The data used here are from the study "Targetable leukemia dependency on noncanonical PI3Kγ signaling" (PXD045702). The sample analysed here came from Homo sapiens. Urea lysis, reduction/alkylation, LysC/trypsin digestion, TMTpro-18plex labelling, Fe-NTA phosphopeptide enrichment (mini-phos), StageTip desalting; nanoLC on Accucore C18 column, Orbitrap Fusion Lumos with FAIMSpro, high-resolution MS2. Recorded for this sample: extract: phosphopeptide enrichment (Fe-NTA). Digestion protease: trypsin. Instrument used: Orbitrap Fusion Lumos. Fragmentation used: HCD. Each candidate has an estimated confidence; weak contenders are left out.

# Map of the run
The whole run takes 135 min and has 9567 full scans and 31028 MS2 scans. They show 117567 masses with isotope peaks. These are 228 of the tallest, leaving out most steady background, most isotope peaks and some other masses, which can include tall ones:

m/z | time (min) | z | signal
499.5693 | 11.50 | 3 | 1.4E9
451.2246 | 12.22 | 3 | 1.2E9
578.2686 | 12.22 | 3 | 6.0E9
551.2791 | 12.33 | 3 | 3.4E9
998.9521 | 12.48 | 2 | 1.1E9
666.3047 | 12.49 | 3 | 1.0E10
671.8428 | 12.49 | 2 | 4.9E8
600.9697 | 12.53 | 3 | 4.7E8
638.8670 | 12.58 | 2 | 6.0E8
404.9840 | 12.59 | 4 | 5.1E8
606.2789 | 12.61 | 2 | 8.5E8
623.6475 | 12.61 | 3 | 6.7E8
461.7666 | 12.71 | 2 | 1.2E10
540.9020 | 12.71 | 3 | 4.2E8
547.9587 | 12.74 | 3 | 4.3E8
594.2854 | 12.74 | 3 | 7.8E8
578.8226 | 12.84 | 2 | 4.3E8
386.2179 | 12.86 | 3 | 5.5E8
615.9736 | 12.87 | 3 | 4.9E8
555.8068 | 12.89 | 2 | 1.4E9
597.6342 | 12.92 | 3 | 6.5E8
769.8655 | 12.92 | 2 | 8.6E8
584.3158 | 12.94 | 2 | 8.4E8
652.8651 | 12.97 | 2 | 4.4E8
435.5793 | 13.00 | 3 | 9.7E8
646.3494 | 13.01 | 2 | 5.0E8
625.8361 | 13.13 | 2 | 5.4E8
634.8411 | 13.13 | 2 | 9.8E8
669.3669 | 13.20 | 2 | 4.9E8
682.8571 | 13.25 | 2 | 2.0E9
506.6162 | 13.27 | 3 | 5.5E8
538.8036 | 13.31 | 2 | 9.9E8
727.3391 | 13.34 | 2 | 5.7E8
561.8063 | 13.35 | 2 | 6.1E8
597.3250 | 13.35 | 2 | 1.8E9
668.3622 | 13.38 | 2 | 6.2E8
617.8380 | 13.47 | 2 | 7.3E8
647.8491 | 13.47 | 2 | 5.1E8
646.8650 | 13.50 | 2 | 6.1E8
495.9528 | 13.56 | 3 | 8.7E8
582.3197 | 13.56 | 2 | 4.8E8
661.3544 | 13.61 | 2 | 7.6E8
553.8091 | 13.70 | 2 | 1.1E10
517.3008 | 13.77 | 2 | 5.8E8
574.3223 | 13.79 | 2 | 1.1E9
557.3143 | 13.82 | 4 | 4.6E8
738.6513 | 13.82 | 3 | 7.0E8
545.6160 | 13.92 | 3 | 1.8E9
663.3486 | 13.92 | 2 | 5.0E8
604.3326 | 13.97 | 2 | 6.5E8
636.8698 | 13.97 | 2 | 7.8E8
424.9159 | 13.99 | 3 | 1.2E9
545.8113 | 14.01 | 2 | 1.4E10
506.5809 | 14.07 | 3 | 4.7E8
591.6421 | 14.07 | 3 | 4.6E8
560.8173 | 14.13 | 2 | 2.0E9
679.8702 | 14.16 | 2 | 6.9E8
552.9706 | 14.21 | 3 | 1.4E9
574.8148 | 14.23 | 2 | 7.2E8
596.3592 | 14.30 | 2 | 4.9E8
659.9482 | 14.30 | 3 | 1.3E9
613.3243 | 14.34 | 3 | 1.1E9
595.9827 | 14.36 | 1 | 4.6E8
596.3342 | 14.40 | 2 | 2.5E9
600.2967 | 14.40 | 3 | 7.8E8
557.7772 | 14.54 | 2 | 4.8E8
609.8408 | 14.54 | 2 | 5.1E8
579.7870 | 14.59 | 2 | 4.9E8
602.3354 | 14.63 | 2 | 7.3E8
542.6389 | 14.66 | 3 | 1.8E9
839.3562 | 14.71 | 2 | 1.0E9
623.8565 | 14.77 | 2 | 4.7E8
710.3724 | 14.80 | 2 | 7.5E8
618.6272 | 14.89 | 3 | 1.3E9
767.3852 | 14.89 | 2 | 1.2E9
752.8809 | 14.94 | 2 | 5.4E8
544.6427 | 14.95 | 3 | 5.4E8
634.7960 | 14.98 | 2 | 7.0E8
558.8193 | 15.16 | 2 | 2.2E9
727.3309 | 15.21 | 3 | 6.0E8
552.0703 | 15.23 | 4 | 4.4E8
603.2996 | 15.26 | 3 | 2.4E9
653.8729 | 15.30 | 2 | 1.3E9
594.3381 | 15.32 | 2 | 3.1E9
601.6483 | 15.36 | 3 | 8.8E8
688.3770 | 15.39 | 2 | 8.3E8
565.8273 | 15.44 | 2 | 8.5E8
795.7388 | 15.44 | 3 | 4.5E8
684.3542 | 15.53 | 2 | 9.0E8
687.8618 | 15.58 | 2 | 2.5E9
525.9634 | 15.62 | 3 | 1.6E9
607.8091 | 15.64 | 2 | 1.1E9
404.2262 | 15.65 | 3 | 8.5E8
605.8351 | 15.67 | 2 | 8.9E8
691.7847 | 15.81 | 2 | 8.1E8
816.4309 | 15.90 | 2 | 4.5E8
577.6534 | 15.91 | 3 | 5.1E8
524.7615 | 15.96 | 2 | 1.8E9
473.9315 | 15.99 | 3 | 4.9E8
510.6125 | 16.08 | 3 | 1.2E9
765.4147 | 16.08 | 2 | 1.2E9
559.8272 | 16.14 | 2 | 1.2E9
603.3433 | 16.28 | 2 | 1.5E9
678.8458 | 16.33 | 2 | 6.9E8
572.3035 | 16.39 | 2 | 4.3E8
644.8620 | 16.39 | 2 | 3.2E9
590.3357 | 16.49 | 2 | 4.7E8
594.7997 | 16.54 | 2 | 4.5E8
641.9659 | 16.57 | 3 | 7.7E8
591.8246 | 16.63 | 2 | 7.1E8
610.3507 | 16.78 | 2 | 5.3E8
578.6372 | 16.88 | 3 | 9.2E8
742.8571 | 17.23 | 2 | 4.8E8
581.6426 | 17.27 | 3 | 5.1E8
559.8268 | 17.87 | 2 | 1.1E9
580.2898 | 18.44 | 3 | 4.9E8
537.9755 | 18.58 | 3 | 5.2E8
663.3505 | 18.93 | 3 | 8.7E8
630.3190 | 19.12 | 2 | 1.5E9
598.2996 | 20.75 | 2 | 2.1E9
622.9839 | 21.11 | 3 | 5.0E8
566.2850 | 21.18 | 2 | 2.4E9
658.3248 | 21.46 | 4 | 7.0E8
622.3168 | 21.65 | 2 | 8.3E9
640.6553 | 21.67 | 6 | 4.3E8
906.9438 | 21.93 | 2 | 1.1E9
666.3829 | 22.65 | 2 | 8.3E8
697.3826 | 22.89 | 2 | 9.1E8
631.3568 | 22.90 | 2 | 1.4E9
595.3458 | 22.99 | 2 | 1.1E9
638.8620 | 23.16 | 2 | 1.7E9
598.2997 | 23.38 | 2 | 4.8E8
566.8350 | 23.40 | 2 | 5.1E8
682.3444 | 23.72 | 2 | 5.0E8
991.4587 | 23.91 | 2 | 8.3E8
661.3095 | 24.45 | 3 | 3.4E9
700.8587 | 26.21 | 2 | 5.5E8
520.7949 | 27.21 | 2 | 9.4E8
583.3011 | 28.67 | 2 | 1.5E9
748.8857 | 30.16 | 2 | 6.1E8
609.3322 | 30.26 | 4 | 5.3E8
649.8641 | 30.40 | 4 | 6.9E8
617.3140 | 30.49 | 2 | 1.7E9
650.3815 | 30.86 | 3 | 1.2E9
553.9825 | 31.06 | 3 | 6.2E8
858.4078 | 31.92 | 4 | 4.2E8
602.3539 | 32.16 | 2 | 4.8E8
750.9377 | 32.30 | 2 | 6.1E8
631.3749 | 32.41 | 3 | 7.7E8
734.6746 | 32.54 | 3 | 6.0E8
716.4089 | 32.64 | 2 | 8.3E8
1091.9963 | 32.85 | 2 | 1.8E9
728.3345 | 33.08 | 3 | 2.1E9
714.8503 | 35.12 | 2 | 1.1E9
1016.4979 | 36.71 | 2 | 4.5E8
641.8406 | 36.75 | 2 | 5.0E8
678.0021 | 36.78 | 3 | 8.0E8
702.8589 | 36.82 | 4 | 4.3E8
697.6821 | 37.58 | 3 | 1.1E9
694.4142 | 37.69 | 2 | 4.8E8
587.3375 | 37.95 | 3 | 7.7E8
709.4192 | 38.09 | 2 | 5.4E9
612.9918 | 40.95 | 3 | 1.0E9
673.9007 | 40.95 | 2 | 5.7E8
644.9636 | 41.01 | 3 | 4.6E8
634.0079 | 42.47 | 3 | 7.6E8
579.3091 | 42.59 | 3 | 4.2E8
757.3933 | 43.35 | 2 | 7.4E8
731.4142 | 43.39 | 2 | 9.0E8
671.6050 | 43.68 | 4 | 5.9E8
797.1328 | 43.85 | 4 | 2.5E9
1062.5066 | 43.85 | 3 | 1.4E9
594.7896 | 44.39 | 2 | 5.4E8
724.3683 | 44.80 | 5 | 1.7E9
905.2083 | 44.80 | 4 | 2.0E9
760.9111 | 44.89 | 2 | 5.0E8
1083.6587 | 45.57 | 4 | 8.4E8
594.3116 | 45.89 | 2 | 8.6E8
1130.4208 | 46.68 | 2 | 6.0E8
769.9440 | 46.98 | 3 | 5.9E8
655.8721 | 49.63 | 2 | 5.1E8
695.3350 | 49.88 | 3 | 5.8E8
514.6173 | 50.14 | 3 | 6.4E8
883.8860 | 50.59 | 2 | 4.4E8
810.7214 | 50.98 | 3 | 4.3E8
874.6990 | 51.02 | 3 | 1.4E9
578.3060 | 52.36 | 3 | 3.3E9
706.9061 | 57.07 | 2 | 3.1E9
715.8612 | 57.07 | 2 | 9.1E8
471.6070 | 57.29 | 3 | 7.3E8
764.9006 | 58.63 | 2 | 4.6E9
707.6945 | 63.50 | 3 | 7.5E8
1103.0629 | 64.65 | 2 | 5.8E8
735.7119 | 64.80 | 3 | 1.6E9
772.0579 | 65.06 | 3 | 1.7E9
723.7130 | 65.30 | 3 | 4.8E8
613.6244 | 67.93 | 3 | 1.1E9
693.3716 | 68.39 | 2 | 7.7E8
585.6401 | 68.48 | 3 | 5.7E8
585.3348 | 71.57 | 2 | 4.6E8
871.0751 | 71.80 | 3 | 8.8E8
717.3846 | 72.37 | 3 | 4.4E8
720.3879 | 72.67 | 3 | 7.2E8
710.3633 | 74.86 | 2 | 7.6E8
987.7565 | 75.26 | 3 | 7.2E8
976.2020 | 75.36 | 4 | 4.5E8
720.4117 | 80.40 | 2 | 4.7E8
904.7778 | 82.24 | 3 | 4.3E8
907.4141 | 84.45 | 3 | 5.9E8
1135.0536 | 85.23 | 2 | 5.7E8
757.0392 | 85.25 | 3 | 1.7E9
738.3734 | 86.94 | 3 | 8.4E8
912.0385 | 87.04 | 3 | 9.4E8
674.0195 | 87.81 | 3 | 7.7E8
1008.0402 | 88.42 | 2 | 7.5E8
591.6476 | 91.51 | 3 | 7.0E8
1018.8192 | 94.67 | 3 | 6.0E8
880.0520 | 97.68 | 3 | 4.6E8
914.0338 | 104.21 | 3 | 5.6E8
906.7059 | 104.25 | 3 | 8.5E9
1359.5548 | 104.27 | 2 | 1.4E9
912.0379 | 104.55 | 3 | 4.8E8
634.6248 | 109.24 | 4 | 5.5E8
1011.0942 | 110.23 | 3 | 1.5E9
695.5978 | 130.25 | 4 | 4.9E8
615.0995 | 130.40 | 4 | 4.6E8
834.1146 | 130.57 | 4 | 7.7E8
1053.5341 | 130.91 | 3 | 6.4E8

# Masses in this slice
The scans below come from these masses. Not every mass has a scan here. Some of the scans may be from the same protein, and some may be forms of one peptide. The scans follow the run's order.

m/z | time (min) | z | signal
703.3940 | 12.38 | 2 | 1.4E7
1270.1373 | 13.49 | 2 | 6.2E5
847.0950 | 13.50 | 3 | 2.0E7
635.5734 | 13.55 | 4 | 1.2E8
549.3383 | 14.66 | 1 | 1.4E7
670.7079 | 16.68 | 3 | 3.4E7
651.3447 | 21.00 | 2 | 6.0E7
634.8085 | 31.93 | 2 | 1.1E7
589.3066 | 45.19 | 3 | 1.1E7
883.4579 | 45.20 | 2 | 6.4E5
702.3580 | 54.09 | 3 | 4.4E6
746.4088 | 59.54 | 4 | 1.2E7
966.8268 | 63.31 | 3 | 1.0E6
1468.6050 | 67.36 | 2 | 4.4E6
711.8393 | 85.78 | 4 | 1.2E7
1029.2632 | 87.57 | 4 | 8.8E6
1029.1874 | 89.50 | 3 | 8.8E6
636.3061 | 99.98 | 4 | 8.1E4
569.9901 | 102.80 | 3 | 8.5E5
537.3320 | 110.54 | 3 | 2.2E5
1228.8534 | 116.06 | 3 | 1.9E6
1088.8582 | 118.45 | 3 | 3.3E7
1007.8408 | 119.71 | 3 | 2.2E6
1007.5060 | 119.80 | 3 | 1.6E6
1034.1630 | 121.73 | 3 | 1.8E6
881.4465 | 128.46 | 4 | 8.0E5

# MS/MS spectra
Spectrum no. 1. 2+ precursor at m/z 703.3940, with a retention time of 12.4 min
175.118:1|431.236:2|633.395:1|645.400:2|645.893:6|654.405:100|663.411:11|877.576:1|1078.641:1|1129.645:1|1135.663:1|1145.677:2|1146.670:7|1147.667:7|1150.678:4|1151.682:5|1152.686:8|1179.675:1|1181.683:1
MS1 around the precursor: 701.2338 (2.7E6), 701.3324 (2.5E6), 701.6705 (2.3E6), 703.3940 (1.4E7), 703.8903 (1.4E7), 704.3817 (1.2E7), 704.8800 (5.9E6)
Peak assignments: 175.12 y1 | 431.24 y4 | 654.41 precursor-H3PO4^2 | 877.58 b3-H3PO4
Peptide: [+304.2071]-K[+304.2071]AS[+79.9663]ANAR [0.90]

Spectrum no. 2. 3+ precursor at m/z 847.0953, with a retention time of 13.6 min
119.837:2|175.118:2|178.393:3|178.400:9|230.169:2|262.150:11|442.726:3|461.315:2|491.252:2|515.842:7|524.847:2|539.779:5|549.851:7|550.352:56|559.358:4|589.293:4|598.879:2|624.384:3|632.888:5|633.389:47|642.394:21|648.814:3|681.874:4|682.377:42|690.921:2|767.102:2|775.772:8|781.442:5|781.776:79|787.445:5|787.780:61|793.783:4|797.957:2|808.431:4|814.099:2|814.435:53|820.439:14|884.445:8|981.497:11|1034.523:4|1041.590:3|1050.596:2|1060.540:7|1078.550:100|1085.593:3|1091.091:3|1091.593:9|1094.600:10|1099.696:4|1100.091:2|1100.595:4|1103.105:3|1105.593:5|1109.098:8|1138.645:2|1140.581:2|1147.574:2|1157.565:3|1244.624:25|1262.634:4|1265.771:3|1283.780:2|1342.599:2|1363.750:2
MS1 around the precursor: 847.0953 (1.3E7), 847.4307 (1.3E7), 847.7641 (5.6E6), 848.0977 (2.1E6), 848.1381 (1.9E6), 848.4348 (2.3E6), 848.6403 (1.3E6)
Peak assignments: 175.12 y1 | 262.15 y2 | 442.73 y8^2 | 461.32 b1 | 491.25 y9^2 | 515.84 b3^2 | 539.78 y10^2 | 550.35 b4-H3PO4^2 | 589.29 y5 | 598.88 b5-H3PO4^2 | 682.38 b6-H3PO4^2 | 814.44 precursor-H3PO4^3 | 884.45 y8 | 981.50 y9 | 1060.54 y10-H2O | 1078.55 y10 | 1099.70 b4-H3PO4 | 1147.57 y11-H3PO4 | 1244.62 y12-H3PO4 | 1342.60 y12 | 1363.75 b6-H3PO4
Peptide: [+304.2071]-RK[+304.2071]HS[+79.9663]PS[+79.9663]PPPPTPTESR [0.99]

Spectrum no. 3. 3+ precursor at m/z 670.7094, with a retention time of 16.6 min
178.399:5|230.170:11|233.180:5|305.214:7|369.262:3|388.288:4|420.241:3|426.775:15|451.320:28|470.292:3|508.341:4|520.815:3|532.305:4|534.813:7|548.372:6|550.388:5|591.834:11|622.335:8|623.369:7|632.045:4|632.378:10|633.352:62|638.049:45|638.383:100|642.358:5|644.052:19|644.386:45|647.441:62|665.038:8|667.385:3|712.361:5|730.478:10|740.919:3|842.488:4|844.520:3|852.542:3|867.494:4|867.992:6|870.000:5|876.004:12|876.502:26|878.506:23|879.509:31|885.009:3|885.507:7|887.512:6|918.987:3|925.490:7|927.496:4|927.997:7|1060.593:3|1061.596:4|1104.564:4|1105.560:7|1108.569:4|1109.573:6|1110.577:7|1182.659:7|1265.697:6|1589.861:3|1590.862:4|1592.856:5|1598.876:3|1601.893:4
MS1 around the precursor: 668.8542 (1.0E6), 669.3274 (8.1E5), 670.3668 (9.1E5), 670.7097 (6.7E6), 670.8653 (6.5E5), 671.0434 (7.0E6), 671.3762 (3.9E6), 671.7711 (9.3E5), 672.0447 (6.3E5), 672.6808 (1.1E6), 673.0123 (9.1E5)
Peak assignments: 305.21 whole tag | 369.26 b1^2 | 426.78 b2^2 | 451.32 y1 | 470.29 b3^2 | 534.81 b4^2 | 550.39 y2 | 591.83 b5^2 | 633.35 b6-H3PO4^2 | 638.05 precursor-H3PO4^3 | 638.38 precursor-H3PO4^3 M+1 | 647.44 y3 | 665.04 precursor-NH3^3 | 730.48 y4-H3PO4 | 844.52 y5-H3PO4 | 852.54 b2 | 1060.59 y7-H3PO4 | 1061.60 y7-H3PO4 M+1 | 1182.66 b5 | 1265.70 b6-H3PO4
Peptide: [+304.2071]-K[+304.2071]DSENT[+79.9663]PVK[+304.2071] [0.99]

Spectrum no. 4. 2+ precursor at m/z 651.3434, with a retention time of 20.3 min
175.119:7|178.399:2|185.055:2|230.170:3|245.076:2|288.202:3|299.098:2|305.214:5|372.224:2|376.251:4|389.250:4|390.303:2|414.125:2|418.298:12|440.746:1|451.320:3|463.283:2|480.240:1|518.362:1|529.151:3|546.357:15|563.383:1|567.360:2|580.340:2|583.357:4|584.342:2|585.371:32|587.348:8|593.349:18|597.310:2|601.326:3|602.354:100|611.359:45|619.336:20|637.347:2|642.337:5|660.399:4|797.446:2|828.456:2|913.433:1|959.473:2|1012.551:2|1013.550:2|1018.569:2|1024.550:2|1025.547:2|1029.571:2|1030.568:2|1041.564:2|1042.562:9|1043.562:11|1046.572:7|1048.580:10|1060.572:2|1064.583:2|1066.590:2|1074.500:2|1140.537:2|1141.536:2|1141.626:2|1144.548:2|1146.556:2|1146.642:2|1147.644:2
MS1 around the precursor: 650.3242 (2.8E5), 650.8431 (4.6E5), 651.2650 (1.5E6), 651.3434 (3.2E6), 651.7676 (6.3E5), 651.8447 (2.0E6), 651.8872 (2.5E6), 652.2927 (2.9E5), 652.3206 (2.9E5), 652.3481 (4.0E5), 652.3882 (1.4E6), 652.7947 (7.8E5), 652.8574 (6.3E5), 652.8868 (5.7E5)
Peak assignments: 175.12 y1 | 288.20 y2 | 305.21 whole tag | 372.22 y3-NH3 | 376.25 b1 | 389.25 y3 | 463.28 b2 | 567.36 y5-H2O | 585.37 y5 | 602.35 precursor-H3PO4^2 | 619.34 b4-H3PO4 | 642.34 precursor-H2O^2 | 828.46 y8-H3PO4 | 913.43 b6
Peptide: [+304.2071]-ASSS[+79.9663]PVTLR [0.90] / [+304.2071]-ASS[+79.9663]SPVTLR [0.10]

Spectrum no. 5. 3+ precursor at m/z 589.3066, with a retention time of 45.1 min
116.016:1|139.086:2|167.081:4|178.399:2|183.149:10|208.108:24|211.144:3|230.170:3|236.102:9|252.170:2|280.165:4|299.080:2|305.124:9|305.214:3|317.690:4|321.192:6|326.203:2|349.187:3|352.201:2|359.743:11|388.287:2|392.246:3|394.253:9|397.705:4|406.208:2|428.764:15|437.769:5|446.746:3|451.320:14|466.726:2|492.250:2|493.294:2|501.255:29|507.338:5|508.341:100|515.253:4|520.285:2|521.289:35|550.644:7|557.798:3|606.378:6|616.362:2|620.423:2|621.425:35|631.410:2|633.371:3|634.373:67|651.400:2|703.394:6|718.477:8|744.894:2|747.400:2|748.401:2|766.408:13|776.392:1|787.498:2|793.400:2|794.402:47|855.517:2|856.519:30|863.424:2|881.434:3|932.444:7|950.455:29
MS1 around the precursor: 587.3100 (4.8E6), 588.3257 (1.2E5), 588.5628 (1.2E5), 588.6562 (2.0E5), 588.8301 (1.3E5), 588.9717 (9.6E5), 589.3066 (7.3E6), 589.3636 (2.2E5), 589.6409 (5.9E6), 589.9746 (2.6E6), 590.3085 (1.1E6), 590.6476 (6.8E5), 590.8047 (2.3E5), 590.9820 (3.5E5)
Peak assignments: 183.15 PL-CO internal | 211.14 PL internal | 305.21 whole tag | 359.74 y4^2 | 392.25 b1 | 394.25 y5-H3PO4^2 | 437.77 y6-H3PO4^2 | 451.32 y1 | 493.29 a2 | 508.34 y2 | 521.29 b2 | 606.38 a3 | 616.36 b3-H2O | 621.43 y3 | 634.37 b3 | 718.48 y4 | 766.41 a4 | 776.39 b4-H2O | 787.50 y5-H3PO4 | 794.40 b4 | 863.42 b5-H2O | 881.43 b5 | 950.46 b6-H3PO4
Peptide: [+304.2071]-SELC[+57.0215]SS[+79.9663]PLGK[+304.2071] [0.99]

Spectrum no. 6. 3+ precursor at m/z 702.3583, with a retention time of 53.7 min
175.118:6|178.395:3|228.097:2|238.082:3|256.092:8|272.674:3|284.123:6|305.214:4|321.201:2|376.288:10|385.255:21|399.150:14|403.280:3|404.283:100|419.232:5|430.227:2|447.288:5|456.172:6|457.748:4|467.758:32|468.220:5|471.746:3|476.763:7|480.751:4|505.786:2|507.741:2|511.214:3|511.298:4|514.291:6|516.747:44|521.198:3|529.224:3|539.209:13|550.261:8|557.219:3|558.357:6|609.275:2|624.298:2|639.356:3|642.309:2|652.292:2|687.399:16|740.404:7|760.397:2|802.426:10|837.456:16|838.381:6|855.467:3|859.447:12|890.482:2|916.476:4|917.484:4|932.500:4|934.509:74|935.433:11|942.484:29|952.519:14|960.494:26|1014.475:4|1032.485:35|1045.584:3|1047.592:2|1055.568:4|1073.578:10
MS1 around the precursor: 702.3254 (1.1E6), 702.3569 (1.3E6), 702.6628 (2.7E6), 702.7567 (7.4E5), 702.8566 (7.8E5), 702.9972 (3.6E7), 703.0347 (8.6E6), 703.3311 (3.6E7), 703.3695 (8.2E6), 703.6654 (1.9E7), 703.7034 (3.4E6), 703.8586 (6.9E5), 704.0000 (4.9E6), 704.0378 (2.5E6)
Peak assignments: 175.12 y1 | 284.12 PGE internal | 305.21 whole tag | 376.29 a1 | 385.26 y3 | 399.15 PGED internal | 404.28 b1 | 419.23 y8-H3PO4^2 | 456.17 PGEDG internal | 467.76 y9-H3PO4^2 | 468.22 y8^2 | 507.74 y9-H2O^2 | 511.30 y5-H3PO4 | 516.75 y9^2 | 557.22 PGEDGT internal | 558.36 b3 | 609.28 y5 | 639.36 y6-H3PO4 | 687.40 b4 | 740.40 y7-H3PO4 | 802.43 b5 | 837.46 y8-H3PO4 | 838.38 y7 | 859.45 b6 | 932.50 a7 | 934.51 y9-H3PO4 | 935.43 y8 | 942.48 b7-H2O | 960.49 b7 | 1014.48 y9-H2O | 1032.49 y9 | 1045.58 a8 | 1047.59 y10-H3PO4 | 1055.57 b8-H2O | 1073.58 b8
Peptide: [+304.2071]-VPGEDGTLPPTQGS[+79.9663]PLR [0.99]

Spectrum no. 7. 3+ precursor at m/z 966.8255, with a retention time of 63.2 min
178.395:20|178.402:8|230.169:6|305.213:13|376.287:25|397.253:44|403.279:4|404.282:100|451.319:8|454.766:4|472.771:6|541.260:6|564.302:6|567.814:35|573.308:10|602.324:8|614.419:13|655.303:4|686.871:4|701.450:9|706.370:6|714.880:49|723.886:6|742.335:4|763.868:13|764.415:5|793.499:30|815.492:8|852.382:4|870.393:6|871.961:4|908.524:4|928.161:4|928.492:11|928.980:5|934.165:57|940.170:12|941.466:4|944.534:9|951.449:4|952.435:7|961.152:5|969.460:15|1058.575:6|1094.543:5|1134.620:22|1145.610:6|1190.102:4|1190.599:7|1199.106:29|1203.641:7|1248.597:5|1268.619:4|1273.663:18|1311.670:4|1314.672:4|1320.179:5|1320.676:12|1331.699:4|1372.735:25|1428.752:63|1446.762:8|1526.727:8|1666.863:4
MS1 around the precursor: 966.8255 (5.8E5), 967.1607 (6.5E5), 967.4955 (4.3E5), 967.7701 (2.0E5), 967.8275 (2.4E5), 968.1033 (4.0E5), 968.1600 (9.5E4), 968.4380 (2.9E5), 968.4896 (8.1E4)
Peak assignments: 305.21 whole tag | 376.29 a1 | 397.25 y3^2 | 404.28 b1 | 451.32 y1 | 454.77 y4^2 | 541.26 PLSNE internal | 567.81 y6^2 | 602.32 y7-H3PO4^2 | 614.42 b3 | 655.30 PLSNEN internal | 701.45 b4 | 714.88 y9-H3PO4^2 | 763.87 y9^2 | 764.42 y10-H3PO4^2 | 793.50 y3 | 815.49 b5 | 871.96 y12-H3PO4^2 | 908.52 y4 | 928.98 y13-H3PO4^2 | 934.17 precursor-H3PO4^3 | 944.53 b6 | 961.15 precursor-NH3^3 | 969.46 y13-NH3^2 | 1058.58 b7 | 1134.62 y6 | 1145.61 b8 | 1199.11 y18-H3PO4^2 | 1203.64 y7-H3PO4 | 1273.66 b9 | 1331.70 y8-H3PO4 | 1372.74 b10 | 1428.75 y9-H3PO4 | 1526.73 y9 | 1666.86 b13-H3PO4
Peptide: [+304.2071]-VPLSNENSQVPQS[+79.9663]PEDWRK[+304.2071] [0.99]

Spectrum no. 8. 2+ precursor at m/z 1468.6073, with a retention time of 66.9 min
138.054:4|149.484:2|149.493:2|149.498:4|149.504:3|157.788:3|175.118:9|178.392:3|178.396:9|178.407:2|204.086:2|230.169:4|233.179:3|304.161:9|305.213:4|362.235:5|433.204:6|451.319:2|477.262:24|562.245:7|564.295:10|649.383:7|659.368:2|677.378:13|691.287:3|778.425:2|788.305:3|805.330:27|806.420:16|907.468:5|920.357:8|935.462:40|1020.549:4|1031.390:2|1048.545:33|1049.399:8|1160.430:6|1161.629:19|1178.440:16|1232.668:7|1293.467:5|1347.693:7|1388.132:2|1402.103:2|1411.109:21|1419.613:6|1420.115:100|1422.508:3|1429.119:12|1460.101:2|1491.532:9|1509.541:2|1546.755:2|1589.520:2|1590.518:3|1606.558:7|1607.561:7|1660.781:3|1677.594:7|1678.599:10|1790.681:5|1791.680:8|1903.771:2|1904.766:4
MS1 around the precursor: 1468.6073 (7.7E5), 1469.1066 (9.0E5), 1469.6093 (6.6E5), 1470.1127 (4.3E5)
Peak assignments: 175.12 y1 | 304.16 y2 | 305.21 whole tag | 362.24 b1 | 433.20 y3 | 477.26 b2 | 562.25 y4 | 564.30 b3 | 649.38 a4 | 659.37 b4-H2O | 677.38 b4 | 691.29 y5 | 778.43 a5 | 788.31 y6-NH3 | 805.33 y6 | 806.42 b5 | 907.47 a6 | 920.36 y7 | 935.46 b6 | 1020.55 a7 | 1031.39 y8-H2O | 1048.55 b7 | 1049.40 y8 | 1160.43 y9-H2O | 1161.63 b8 | 1178.44 y9 | 1232.67 b9 | 1293.47 y10 | 1347.69 b10 | 1419.61 precursor-H3PO4^2 | 1422.51 y11 | 1491.53 y12-H3PO4 | 1589.52 y12 | 1590.52 y12 M+1 | 1606.56 y13-H3PO4 | 1607.56 y13-H3PO4 M+1 | 1660.78 b13-H3PO4 | 1677.59 y14-H3PO4 | 1678.60 y14-H3PO4 M+1 | 1790.68 y15-H3PO4 | 1791.68 y15-H3PO4 M+1 | 1903.77 y16-H3PO4 | 1904.77 y16-H3PO4 M+1
Peptide: [+304.2071]-GDSIEEILADS[+79.9663]EDEEDNEEEER [0.99]

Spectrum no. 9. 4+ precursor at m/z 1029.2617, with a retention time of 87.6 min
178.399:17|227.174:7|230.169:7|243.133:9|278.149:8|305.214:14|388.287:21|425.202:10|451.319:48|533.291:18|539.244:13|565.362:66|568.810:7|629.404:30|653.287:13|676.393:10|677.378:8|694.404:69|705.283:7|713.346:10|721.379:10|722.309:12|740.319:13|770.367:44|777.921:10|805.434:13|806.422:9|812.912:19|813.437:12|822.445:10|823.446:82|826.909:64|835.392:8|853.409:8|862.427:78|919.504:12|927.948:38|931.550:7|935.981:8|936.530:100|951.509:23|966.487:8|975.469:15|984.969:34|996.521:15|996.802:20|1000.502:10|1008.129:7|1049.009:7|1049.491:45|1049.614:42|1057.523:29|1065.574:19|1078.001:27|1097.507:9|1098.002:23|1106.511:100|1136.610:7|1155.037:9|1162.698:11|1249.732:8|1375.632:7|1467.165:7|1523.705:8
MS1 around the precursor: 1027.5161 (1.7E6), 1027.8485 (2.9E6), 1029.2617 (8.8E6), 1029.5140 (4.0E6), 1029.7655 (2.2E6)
Peak assignments: 227.17 LI internal | 243.13 LE internal | 305.21 whole tag | 425.20 PPTE internal | 451.32 y1 | 533.29 b6^2 | 539.24 PPTEN internal | 565.36 y2 | 568.81 b7^2 | 629.40 b3-H3PO4 | 653.29 PPTENN internal | 676.39 y3-H2O | 677.38 y3-NH3 | 694.40 y3 | 713.35 b9^2 | 721.38 b10-H3PO4^2 | 770.37 b10^2 | 777.92 b11-H3PO4^2 | 805.43 y4-H2O | 806.42 b4-H2O | 813.44 b12-H3PO4^2 | 823.45 y4 | 826.91 b11^2 | 862.43 b12^2 | 919.50 b5-H2O | 927.95 b13^2 | 935.98 b14-H3PO4^2 | 936.53 y5 | 951.51 y14^2 | 984.97 b14^2 | 1000.50 b15-H3PO4^2 | 1049.49 b15^2 | 1049.61 y6 | 1057.52 b17-H3PO4^2 | 1065.57 b6 | 1078.00 b16^2 | 1097.51 b17-H2O^2 | 1098.00 b17-NH3^2 | 1106.51 b17^2 | 1136.61 b7 | 1155.04 b18^2 | 1162.70 y7 | 1249.73 y8 | 1375.63 b22^2 | 1467.17 b24-H2O^2 | 1523.71 b25-H2O^2
Peptide: [+304.2071]-VRS[+79.9663]PLQAC[+57.0215]ENLAMNEGGPPTENNSLILEENK[+304.2071] as its M+1 isotope [0.95]

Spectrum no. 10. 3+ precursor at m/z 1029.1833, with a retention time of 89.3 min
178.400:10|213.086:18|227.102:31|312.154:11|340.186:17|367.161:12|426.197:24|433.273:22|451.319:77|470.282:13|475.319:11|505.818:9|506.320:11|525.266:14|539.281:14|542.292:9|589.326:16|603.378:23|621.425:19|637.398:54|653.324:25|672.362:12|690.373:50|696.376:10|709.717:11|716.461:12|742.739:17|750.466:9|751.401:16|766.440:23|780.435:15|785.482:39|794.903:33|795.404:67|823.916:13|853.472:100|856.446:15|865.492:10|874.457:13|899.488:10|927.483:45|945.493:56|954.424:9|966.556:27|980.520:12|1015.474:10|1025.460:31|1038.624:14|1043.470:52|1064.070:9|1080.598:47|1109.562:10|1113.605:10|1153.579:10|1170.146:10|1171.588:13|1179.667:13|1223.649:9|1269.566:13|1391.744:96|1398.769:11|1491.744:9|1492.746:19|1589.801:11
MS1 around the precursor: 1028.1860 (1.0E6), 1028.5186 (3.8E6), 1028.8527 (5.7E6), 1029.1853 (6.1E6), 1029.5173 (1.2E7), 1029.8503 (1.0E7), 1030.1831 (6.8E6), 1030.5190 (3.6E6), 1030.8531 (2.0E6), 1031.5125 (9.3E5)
Peak assignments: no ion series assigned
Peptide: not identified

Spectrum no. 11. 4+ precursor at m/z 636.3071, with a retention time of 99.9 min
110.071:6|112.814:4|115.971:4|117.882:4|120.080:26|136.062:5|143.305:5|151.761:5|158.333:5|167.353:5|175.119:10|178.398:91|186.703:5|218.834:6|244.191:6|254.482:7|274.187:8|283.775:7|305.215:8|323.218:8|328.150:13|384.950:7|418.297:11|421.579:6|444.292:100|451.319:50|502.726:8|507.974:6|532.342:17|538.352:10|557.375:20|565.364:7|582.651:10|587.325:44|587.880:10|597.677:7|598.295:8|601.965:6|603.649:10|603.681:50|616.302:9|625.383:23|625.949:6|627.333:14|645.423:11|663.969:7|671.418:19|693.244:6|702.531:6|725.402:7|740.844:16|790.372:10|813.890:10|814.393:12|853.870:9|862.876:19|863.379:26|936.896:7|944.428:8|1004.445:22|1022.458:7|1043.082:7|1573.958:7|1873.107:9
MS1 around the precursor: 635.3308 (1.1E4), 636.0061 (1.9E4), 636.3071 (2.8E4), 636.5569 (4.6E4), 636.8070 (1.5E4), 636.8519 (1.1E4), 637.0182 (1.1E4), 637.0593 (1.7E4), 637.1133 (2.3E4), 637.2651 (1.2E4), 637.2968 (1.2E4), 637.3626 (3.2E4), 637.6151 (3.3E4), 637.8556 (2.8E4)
Peak assignments: 110.07 imm(H) | 175.12 y1 | 274.19 y2 | 305.22 whole tag | 418.30 b1 | 444.29 y4 | 532.34 b2 | 557.38 y5 | 627.33 b8-H3PO4^2 | 645.42 b3 | 671.42 y6 | 740.84 b9^2 | 813.89 b11-H3PO4^2 | 814.39 b11-H3PO4^2 M+1 | 853.87 b11-H2O^2 | 862.88 b11^2 | 863.38 b11^2 M+1 | 944.43 b13-H3PO4^2
Peptide: [+304.2071]-INLC[+57.0215]IHS[+79.9663]EEEDM[+15.9949]NLGLVR [0.99]

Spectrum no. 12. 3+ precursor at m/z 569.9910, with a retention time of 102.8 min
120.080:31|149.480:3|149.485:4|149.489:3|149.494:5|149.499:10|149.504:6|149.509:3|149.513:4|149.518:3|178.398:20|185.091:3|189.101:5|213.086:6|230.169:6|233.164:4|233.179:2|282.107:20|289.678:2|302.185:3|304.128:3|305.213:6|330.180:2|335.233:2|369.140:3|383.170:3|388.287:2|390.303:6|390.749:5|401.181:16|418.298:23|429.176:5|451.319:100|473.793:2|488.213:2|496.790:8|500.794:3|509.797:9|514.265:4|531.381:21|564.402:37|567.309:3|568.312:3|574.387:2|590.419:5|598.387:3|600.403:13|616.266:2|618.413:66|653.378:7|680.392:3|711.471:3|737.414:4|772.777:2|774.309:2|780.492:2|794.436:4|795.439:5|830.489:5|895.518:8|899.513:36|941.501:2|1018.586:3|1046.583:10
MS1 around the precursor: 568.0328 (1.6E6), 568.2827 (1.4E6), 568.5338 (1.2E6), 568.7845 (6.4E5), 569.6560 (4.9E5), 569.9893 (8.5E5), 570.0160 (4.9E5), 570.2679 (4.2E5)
Peak assignments: 120.08 imm(F) | 185.09 SP internal | 213.09 PD internal | 305.21 whole tag | 390.30 a1 | 390.75 y4-H3PO4^2 | 418.30 b1 | 451.32 y1 | 496.79 y6-H3PO4^2 | 531.38 b2 | 564.40 y2 | 590.42 a3 | 600.40 b3-H2O | 618.41 b3 | 711.47 y3 | 780.49 y4-H3PO4 | 830.49 b5 | 895.52 y5-H3PO4 | 899.51 b6-H3PO4 | 1046.58 b7-H3PO4
Peptide: [+304.2071]-ILSPDS[+79.9663]FIK[+304.2071] [0.99]

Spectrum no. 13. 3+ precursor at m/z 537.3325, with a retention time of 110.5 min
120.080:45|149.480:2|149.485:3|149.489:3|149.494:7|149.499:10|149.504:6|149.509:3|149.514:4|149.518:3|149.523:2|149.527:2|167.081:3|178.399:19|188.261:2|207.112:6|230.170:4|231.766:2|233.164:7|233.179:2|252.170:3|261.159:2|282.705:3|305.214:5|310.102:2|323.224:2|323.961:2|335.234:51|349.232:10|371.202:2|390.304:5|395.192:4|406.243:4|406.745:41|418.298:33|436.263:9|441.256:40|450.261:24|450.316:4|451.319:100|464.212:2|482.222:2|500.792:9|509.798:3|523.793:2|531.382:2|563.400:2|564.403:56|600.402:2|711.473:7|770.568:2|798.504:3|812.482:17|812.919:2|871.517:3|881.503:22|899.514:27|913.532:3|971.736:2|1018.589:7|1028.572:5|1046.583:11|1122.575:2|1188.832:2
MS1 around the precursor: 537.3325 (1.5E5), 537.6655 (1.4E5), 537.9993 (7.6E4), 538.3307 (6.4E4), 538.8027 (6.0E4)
Against scan 12, this peptide measures about 97.98 Da lighter. The peaks in common include that scan's b1, b2, y1, y2 and y3.
Peak assignments: 120.08 imm(F) | 167.08 S[-18.0106]P internal | 233.16 FI-CO internal | 261.16 FI internal | 282.71 y2^2 | 305.21 whole tag | 390.30 a1 | 395.19 LS[-18.0106]PD internal | 418.30 b1 | 451.32 y1 | 531.38 b2 | 564.40 y2 | 600.40 b3 | 711.47 y3 | 798.50 y4 | 812.48 b5 | 871.52 a6 | 881.50 b6-H2O | 899.51 b6 | 913.53 y5 | 1018.59 a7 | 1028.57 b7-H2O | 1046.58 b7
Peptide: [+304.2071]-ILS[-18.0106]PDSFIK[+304.2071] [0.90]

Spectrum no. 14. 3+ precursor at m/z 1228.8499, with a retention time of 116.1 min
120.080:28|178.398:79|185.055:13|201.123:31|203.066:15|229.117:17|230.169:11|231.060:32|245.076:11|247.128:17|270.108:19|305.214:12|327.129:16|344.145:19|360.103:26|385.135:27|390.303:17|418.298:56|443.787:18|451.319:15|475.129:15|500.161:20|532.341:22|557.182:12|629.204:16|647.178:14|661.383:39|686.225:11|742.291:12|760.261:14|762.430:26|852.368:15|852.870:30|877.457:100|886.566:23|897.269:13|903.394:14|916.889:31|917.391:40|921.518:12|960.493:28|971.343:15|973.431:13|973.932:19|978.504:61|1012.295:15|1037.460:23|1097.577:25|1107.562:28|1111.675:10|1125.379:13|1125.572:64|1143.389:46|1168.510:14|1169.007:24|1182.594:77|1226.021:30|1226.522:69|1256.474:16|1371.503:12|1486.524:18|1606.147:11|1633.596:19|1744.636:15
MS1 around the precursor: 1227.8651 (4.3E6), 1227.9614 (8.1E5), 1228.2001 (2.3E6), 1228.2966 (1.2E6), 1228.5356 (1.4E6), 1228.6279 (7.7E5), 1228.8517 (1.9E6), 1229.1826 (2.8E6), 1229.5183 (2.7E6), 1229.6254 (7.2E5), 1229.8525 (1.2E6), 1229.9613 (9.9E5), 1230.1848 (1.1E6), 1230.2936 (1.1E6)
Peak assignments: 120.08 imm(F) | 203.07 DD-CO internal | 229.12 y2-H2O | 231.06 DD internal | 245.08 DE internal | 247.13 y2 | 270.11 PGD internal | 305.21 whole tag | 327.13 GPGD internal | 344.15 y3-H2O | 360.10 DDE internal | 385.14 PGDD internal | 390.30 a1 | 418.30 b1 | 475.13 DDDE internal | 500.16 PGDDD internal | 532.34 b2 | 629.20 PGDDDE internal | 661.38 b3 | 762.43 b4 | 877.46 b5 | 960.49 b6-H2O | 971.34 y8 | 978.50 b6 | 1097.58 a7 | 1107.56 b7-H2O | 1125.38 y10-H2O | 1125.57 b7 | 1143.39 y10 | 1182.59 b8 | 1256.47 y11 | 1371.50 y12 | 1486.52 y13 | 1633.60 y14 | 1744.64 y15-NH3
Peptide: [+304.2071]-INETDTFGPGDDDEIQFDDIGDDDEDIDDI + a sodium ion in place of a proton (+21.982 Da) (site open) [0.90]

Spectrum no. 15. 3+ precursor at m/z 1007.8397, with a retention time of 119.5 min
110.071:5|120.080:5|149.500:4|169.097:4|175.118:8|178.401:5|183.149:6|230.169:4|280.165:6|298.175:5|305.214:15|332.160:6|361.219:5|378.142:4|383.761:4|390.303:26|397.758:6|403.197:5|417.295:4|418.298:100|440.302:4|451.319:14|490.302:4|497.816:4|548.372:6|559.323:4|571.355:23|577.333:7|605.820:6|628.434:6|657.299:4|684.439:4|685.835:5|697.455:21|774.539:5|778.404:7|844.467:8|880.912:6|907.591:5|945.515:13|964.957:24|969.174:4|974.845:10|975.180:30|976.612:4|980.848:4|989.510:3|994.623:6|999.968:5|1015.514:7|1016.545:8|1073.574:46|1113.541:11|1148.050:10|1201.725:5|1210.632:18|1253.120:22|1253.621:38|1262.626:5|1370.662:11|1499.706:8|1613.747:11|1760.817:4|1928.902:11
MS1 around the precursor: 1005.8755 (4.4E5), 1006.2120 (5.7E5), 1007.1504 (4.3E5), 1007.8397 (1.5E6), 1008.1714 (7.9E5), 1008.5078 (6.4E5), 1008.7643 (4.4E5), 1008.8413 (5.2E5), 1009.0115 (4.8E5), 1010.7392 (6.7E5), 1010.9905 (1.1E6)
Peak assignments: 110.07 imm(H) | 120.08 imm(F) | 169.10 PA internal | 175.12 y1 | 280.17 PIS-H2O internal | 298.18 PIS internal | 305.21 whole tag | 361.22 y3 | 378.14 PIS[+79.9663] internal | 390.30 a1 | 403.20 SPAF internal | 418.30 b1 | 571.36 y5 | 605.82 y11^2 | 628.43 b3 | 684.44 y6 | 685.84 y12^2 | 697.46 b4-H3PO4 | 844.47 y7 | 880.91 y15^2 | 907.59 b6-H3PO4 | 945.52 y8 | 964.96 y17^2 | 974.85 precursor-H3PO4^3 | 975.18 precursor-H3PO4^3 M+1 | 989.51 b16-H3PO4^2 | 994.62 b7-H3PO4 | 999.97 y18-NH3^2 | 1016.55 y9 | 1073.57 y10 | 1113.54 y20^2 | 1148.05 y21-H3PO4^2 | 1210.63 y11 | 1253.12 y23-H3PO4^2 | 1253.62 y23-H3PO4^2 M+1 | 1370.66 y12 | 1499.71 y13 | 1613.75 y14 | 1760.82 y15 | 1928.90 y17
Peptide: [+304.2071]-IPIS[+79.9663]PISPAFNEC[+57.0215]HGATC[+57.0215]LPLSVR as its M+1 isotope [0.99]

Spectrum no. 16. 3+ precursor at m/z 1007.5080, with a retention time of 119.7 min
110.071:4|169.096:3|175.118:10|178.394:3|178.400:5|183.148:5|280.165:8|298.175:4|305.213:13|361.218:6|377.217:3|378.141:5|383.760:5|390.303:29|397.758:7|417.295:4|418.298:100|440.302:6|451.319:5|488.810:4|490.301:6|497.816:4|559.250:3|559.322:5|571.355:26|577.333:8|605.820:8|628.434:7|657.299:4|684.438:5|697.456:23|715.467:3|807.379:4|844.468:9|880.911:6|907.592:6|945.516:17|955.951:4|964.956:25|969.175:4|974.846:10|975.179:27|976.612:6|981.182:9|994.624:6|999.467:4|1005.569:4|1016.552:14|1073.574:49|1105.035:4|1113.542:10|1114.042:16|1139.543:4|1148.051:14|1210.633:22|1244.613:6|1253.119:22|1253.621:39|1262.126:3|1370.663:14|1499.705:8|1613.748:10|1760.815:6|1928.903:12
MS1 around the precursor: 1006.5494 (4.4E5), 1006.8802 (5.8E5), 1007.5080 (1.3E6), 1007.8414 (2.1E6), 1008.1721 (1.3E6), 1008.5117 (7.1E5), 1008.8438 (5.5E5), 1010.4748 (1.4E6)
Peak assignments: 110.07 imm(H) | 169.10 PA internal | 175.12 y1 | 280.17 PIS-H2O internal | 298.18 PIS internal | 305.21 whole tag | 361.22 y3 | 378.14 PIS[+79.9663] internal | 390.30 a1 | 418.30 b1 | 559.25 PAFNE internal | 571.36 y5 | 605.82 y11^2 | 628.43 b3 | 684.44 y6 | 697.46 b4-H3PO4 | 807.38 y14^2 | 844.47 y7 | 880.91 y15^2 | 907.59 b6-H3PO4 | 945.52 y8 | 955.95 y17-H2O^2 | 964.96 y17^2 | 974.85 precursor-H3PO4^3 | 975.18 precursor-H3PO4^3 M+1 | 994.62 b7-H3PO4 | 999.47 y18-H2O^2 | 1005.57 b6 | 1016.55 y9 | 1073.57 y10 | 1105.04 y20-NH3^2 | 1113.54 y20^2 | 1114.04 y20^2 M+1 | 1148.05 y21-H3PO4^2 | 1210.63 y11 | 1253.12 y23-H3PO4^2 | 1253.62 y23-H3PO4^2 M+1 | 1370.66 y12 | 1499.71 y13 | 1613.75 y14 | 1760.82 y15 | 1928.90 y17
Peptide: [+304.2071]-IPIS[+79.9663]PISPAFNEC[+57.0215]HGATC[+57.0215]LPLSVR [0.98]

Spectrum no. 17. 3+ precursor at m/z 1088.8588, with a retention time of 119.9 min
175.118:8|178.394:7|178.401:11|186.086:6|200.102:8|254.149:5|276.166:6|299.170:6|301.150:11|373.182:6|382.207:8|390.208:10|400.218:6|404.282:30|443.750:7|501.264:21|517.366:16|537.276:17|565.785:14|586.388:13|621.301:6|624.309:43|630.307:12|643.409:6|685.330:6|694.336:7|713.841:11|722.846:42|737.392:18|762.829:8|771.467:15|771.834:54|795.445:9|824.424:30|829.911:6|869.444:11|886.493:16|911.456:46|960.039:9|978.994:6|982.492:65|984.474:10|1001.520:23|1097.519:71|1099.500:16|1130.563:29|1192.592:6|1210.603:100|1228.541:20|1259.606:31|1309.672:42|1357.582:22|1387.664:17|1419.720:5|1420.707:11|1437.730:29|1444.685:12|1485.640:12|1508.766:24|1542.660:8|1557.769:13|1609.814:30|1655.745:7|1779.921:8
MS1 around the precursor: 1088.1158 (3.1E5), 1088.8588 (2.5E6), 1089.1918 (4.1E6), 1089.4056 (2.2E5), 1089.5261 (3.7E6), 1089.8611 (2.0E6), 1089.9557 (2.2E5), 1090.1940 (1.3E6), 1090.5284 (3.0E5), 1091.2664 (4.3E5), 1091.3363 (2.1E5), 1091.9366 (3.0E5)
Peak assignments: 175.12 y1 | 186.09 GQ internal | 200.10 AQ internal | 276.17 y2 | 299.17 QGL internal | 301.15 TAQ internal | 373.18 y3-NH3 | 390.21 y3 | 400.22 QGLT internal | 404.28 b1 | 517.37 b2 | 537.28 y4 | 586.39 b3-H3PO4 | 624.31 y5 | 643.41 b4-H3PO4 | 737.39 y6 | 771.47 b5-H3PO4 | 824.42 y7 | 869.44 b5 | 886.49 b6-H3PO4 | 911.46 y8 | 982.49 y9 | 984.47 b6 | 1001.52 b7-H3PO4 | 1097.52 y10 | 1099.50 b7 | 1130.56 b8-H3PO4 | 1192.59 y11-H2O | 1210.60 y11 | 1228.54 b8 | 1259.61 b9-H3PO4 | 1309.67 y12 | 1357.58 b9 | 1387.66 b10-H3PO4 | 1419.72 y13-H2O | 1420.71 y13-NH3 | 1437.73 y13 | 1444.69 b11-H3PO4 | 1485.64 b10 | 1508.77 y14 | 1542.66 b11 | 1557.77 b12-H3PO4 | 1609.81 y15 | 1655.75 b12 | 1779.92 y17
Peptide: [+304.2071]-VLS[+79.9663]GQDDEEQGLTAQVLDASSLSFNTR [0.99]

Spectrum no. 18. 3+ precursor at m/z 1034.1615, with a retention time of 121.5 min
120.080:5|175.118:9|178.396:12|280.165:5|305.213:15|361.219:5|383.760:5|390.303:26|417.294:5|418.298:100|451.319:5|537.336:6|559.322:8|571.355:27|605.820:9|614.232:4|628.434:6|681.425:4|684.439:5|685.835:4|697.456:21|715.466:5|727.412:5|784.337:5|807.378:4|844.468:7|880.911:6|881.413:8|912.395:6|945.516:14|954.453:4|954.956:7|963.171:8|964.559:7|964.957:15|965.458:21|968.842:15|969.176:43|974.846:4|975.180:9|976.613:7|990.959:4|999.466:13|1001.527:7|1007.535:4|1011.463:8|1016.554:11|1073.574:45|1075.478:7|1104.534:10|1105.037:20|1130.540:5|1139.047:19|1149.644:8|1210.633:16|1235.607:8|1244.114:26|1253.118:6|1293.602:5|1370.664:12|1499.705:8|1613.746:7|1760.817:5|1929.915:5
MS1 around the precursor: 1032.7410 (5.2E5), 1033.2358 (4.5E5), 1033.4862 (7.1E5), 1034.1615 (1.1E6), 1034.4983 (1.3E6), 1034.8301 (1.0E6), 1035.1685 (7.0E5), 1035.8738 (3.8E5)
Relative to scan 16, the neutral mass is about 79.96 Da heavier. Shared peaks include scan 16's y11^2, y12, y13, y14, y14^2, y15, y15^2 and y17^2.
Peak assignments: 120.08 imm(F) | 175.12 y1 | 305.21 whole tag | 361.22 y3 | 390.30 a1 | 418.30 b1 | 571.36 y5 | 605.82 y11^2 | 628.43 b3 | 684.44 y6 | 685.84 y12^2 | 697.46 b4-H3PO4 | 807.38 y14^2 | 844.47 y7 | 880.91 y15^2 | 881.41 y15^2 M+1 | 945.52 y8 | 964.96 y17^2 | 965.46 b14-H3PO4^2 | 999.47 y18-H3PO4^2 | 1016.55 y9 | 1073.57 y10 | 1104.53 y20-H3PO4^2 | 1105.04 y20-H3PO4^2 M+1 | 1210.63 y11 | 1370.66 y12 | 1499.71 y13 | 1613.75 y14 | 1760.82 y15 | 1929.92 b14-H3PO4
Peptide: [+304.2071]-IPIS[+79.9663]PIS[+79.9663]PAFNEC[+57.0215]HGATC[+57.0215]LPLSVR [0.99]

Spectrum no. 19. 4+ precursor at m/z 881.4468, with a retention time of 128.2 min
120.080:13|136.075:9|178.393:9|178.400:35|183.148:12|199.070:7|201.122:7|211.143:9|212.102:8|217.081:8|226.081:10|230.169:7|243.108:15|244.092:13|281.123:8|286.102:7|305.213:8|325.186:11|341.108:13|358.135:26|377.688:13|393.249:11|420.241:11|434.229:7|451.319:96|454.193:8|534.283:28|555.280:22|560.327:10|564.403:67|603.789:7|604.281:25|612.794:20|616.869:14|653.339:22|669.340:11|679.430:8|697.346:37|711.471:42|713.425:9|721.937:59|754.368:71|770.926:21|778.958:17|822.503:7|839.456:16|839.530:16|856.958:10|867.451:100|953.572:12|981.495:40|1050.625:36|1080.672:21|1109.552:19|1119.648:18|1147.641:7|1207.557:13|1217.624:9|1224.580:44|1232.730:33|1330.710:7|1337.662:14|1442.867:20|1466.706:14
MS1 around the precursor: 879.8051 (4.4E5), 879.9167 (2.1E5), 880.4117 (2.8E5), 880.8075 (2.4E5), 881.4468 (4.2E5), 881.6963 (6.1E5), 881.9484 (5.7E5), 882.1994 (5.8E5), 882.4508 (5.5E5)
Peak assignments: 120.08 imm(F) | 136.08 imm(Y) | 183.15 PI-CO internal | 199.07 ES-H2O internal | 211.14 PI internal | 212.10 NP internal | 217.08 ES internal | 243.11 NQ internal | 244.09 QD internal | 305.21 whole tag | 325.19 NPI internal | 358.14 NQD internal | 420.24 b1 | 451.32 y1 | 534.28 b2 | 560.33 y7-H3PO4^2 | 564.40 y2 | 616.87 y8-H3PO4^2 | 697.35 b3 | 711.47 y3 | 721.94 y10-H3PO4^2 | 754.37 b4 | 770.93 y10^2 | 778.96 y11-H3PO4^2 | 822.50 y4-NH3 | 839.46 a5 | 839.53 y4 | 856.96 precursor-H3PO4^4 | 867.45 b5 | 953.57 y5 | 981.50 b6 | 1050.63 y6 | 1109.55 b7 | 1119.65 y7-H3PO4 | 1207.56 b8-NH3 | 1217.62 y7 | 1224.58 b8 | 1232.73 y8-H3PO4 | 1330.71 y8 | 1337.66 b9 | 1442.87 y10-H3PO4 | 1466.71 b10
Peptide: [+304.2071]-DNYGLNQDLESESVNPILS[+79.9663]PNQFLK[+304.2071] [0.99]

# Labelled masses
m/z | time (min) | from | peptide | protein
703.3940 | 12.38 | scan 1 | [+304.2071]-K[+304.2071]AS[+79.9663]ANAR | SMARCC1
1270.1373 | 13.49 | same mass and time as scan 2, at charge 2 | [+304.2071]-RK[+304.2071]HS[+79.9663]PS[+79.9663]PPPPTPTESR | SMARCC1
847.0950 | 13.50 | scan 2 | [+304.2071]-RK[+304.2071]HS[+79.9663]PS[+79.9663]PPPPTPTESR | SMARCC1
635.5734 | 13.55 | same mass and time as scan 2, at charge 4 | [+304.2071]-RK[+304.2071]HS[+79.9663]PS[+79.9663]PPPPTPTESR | SMARCC1
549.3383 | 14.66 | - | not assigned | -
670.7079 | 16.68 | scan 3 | [+304.2071]-K[+304.2071]DSENT[+79.9663]PVK[+304.2071] | SMARCC1
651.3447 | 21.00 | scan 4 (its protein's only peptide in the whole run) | [+304.2071]-ASSS[+79.9663]PVTLR (site uncertain) | SLA (rests on one peptide)
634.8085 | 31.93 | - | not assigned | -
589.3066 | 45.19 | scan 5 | [+304.2071]-SELC[+57.0215]SS[+79.9663]PLGK[+304.2071] | ICE1
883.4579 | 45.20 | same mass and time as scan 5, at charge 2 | [+304.2071]-SELC[+57.0215]SS[+79.9663]PLGK[+304.2071] | ICE1
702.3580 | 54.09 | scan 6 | [+304.2071]-VPGEDGTLPPTQGS[+79.9663]PLR | ICE1
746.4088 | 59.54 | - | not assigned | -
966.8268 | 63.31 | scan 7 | [+304.2071]-VPLSNENSQVPQS[+79.9663]PEDWRK[+304.2071] | ASPM
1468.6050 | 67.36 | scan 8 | [+304.2071]-GDSIEEILADS[+79.9663]EDEEDNEEEER | RRP12
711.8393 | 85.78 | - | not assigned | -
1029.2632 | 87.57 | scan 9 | [+304.2071]-VRS[+79.9663]PLQAC[+57.0215]ENLAMNEGGPPTENNSLILEENK[+304.2071] as its M+1 isotope | ASPM
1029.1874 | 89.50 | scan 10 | not assigned | -
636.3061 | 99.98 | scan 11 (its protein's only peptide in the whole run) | [+304.2071]-INLC[+57.0215]IHS[+79.9663]EEEDM[+15.9949]NLGLVR | CCNF (rests on one peptide)
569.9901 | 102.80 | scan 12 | [+304.2071]-ILSPDS[+79.9663]FIK[+304.2071] | ASPM
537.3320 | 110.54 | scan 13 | [+304.2071]-ILS[-18.0106]PDSFIK[+304.2071] | ASPM
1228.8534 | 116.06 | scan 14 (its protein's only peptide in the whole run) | [+304.2071]-INETDTFGPGDDDEIQFDDIGDDDEDIDDI and a sodium ion in place of a proton (+21.982 Da), position not fixed by the fragments | EIF1AY (or a close relative) (rests on one peptide)
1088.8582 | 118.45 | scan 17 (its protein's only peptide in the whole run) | [+304.2071]-VLS[+79.9663]GQDDEEQGLTAQVLDASSLSFNTR | SFT2D1 (rests on one peptide)
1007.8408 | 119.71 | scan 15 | [+304.2071]-IPIS[+79.9663]PISPAFNEC[+57.0215]HGATC[+57.0215]LPLSVR as its M+1 isotope | ASPM
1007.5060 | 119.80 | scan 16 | [+304.2071]-IPIS[+79.9663]PISPAFNEC[+57.0215]HGATC[+57.0215]LPLSVR | ASPM
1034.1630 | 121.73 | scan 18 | [+304.2071]-IPIS[+79.9663]PIS[+79.9663]PAFNEC[+57.0215]HGATC[+57.0215]LPLSVR | ASPM
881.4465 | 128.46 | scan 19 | [+304.2071]-DNYGLNQDLESESVNPILS[+79.9663]PNQFLK[+304.2071] | ASPM

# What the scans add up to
- Scans 1, 2 and 3: 3 peptides of SWI/SNF complex subunit SMARCC1 (SMARCC1, Q92922). These scans cover residues 317-323, 325-340 and 393-401 of its 1105 residues.
- Scans 5 and 6: 2 peptides of Little elongation complex subunit 1 (ICE1, Q9Y2F5). These scans cover residues 242-258 and 528-537 of its 2266 residues.
- Scans 7, 9, 12, 13, 15, 16, 18 and 19: 5 peptides of Abnormal spindle-like microcephaly-associated protein (ASPM, Q8IZT6). These scans cover residues 188-242, 365-398 and 413-431 of its 3477 residues.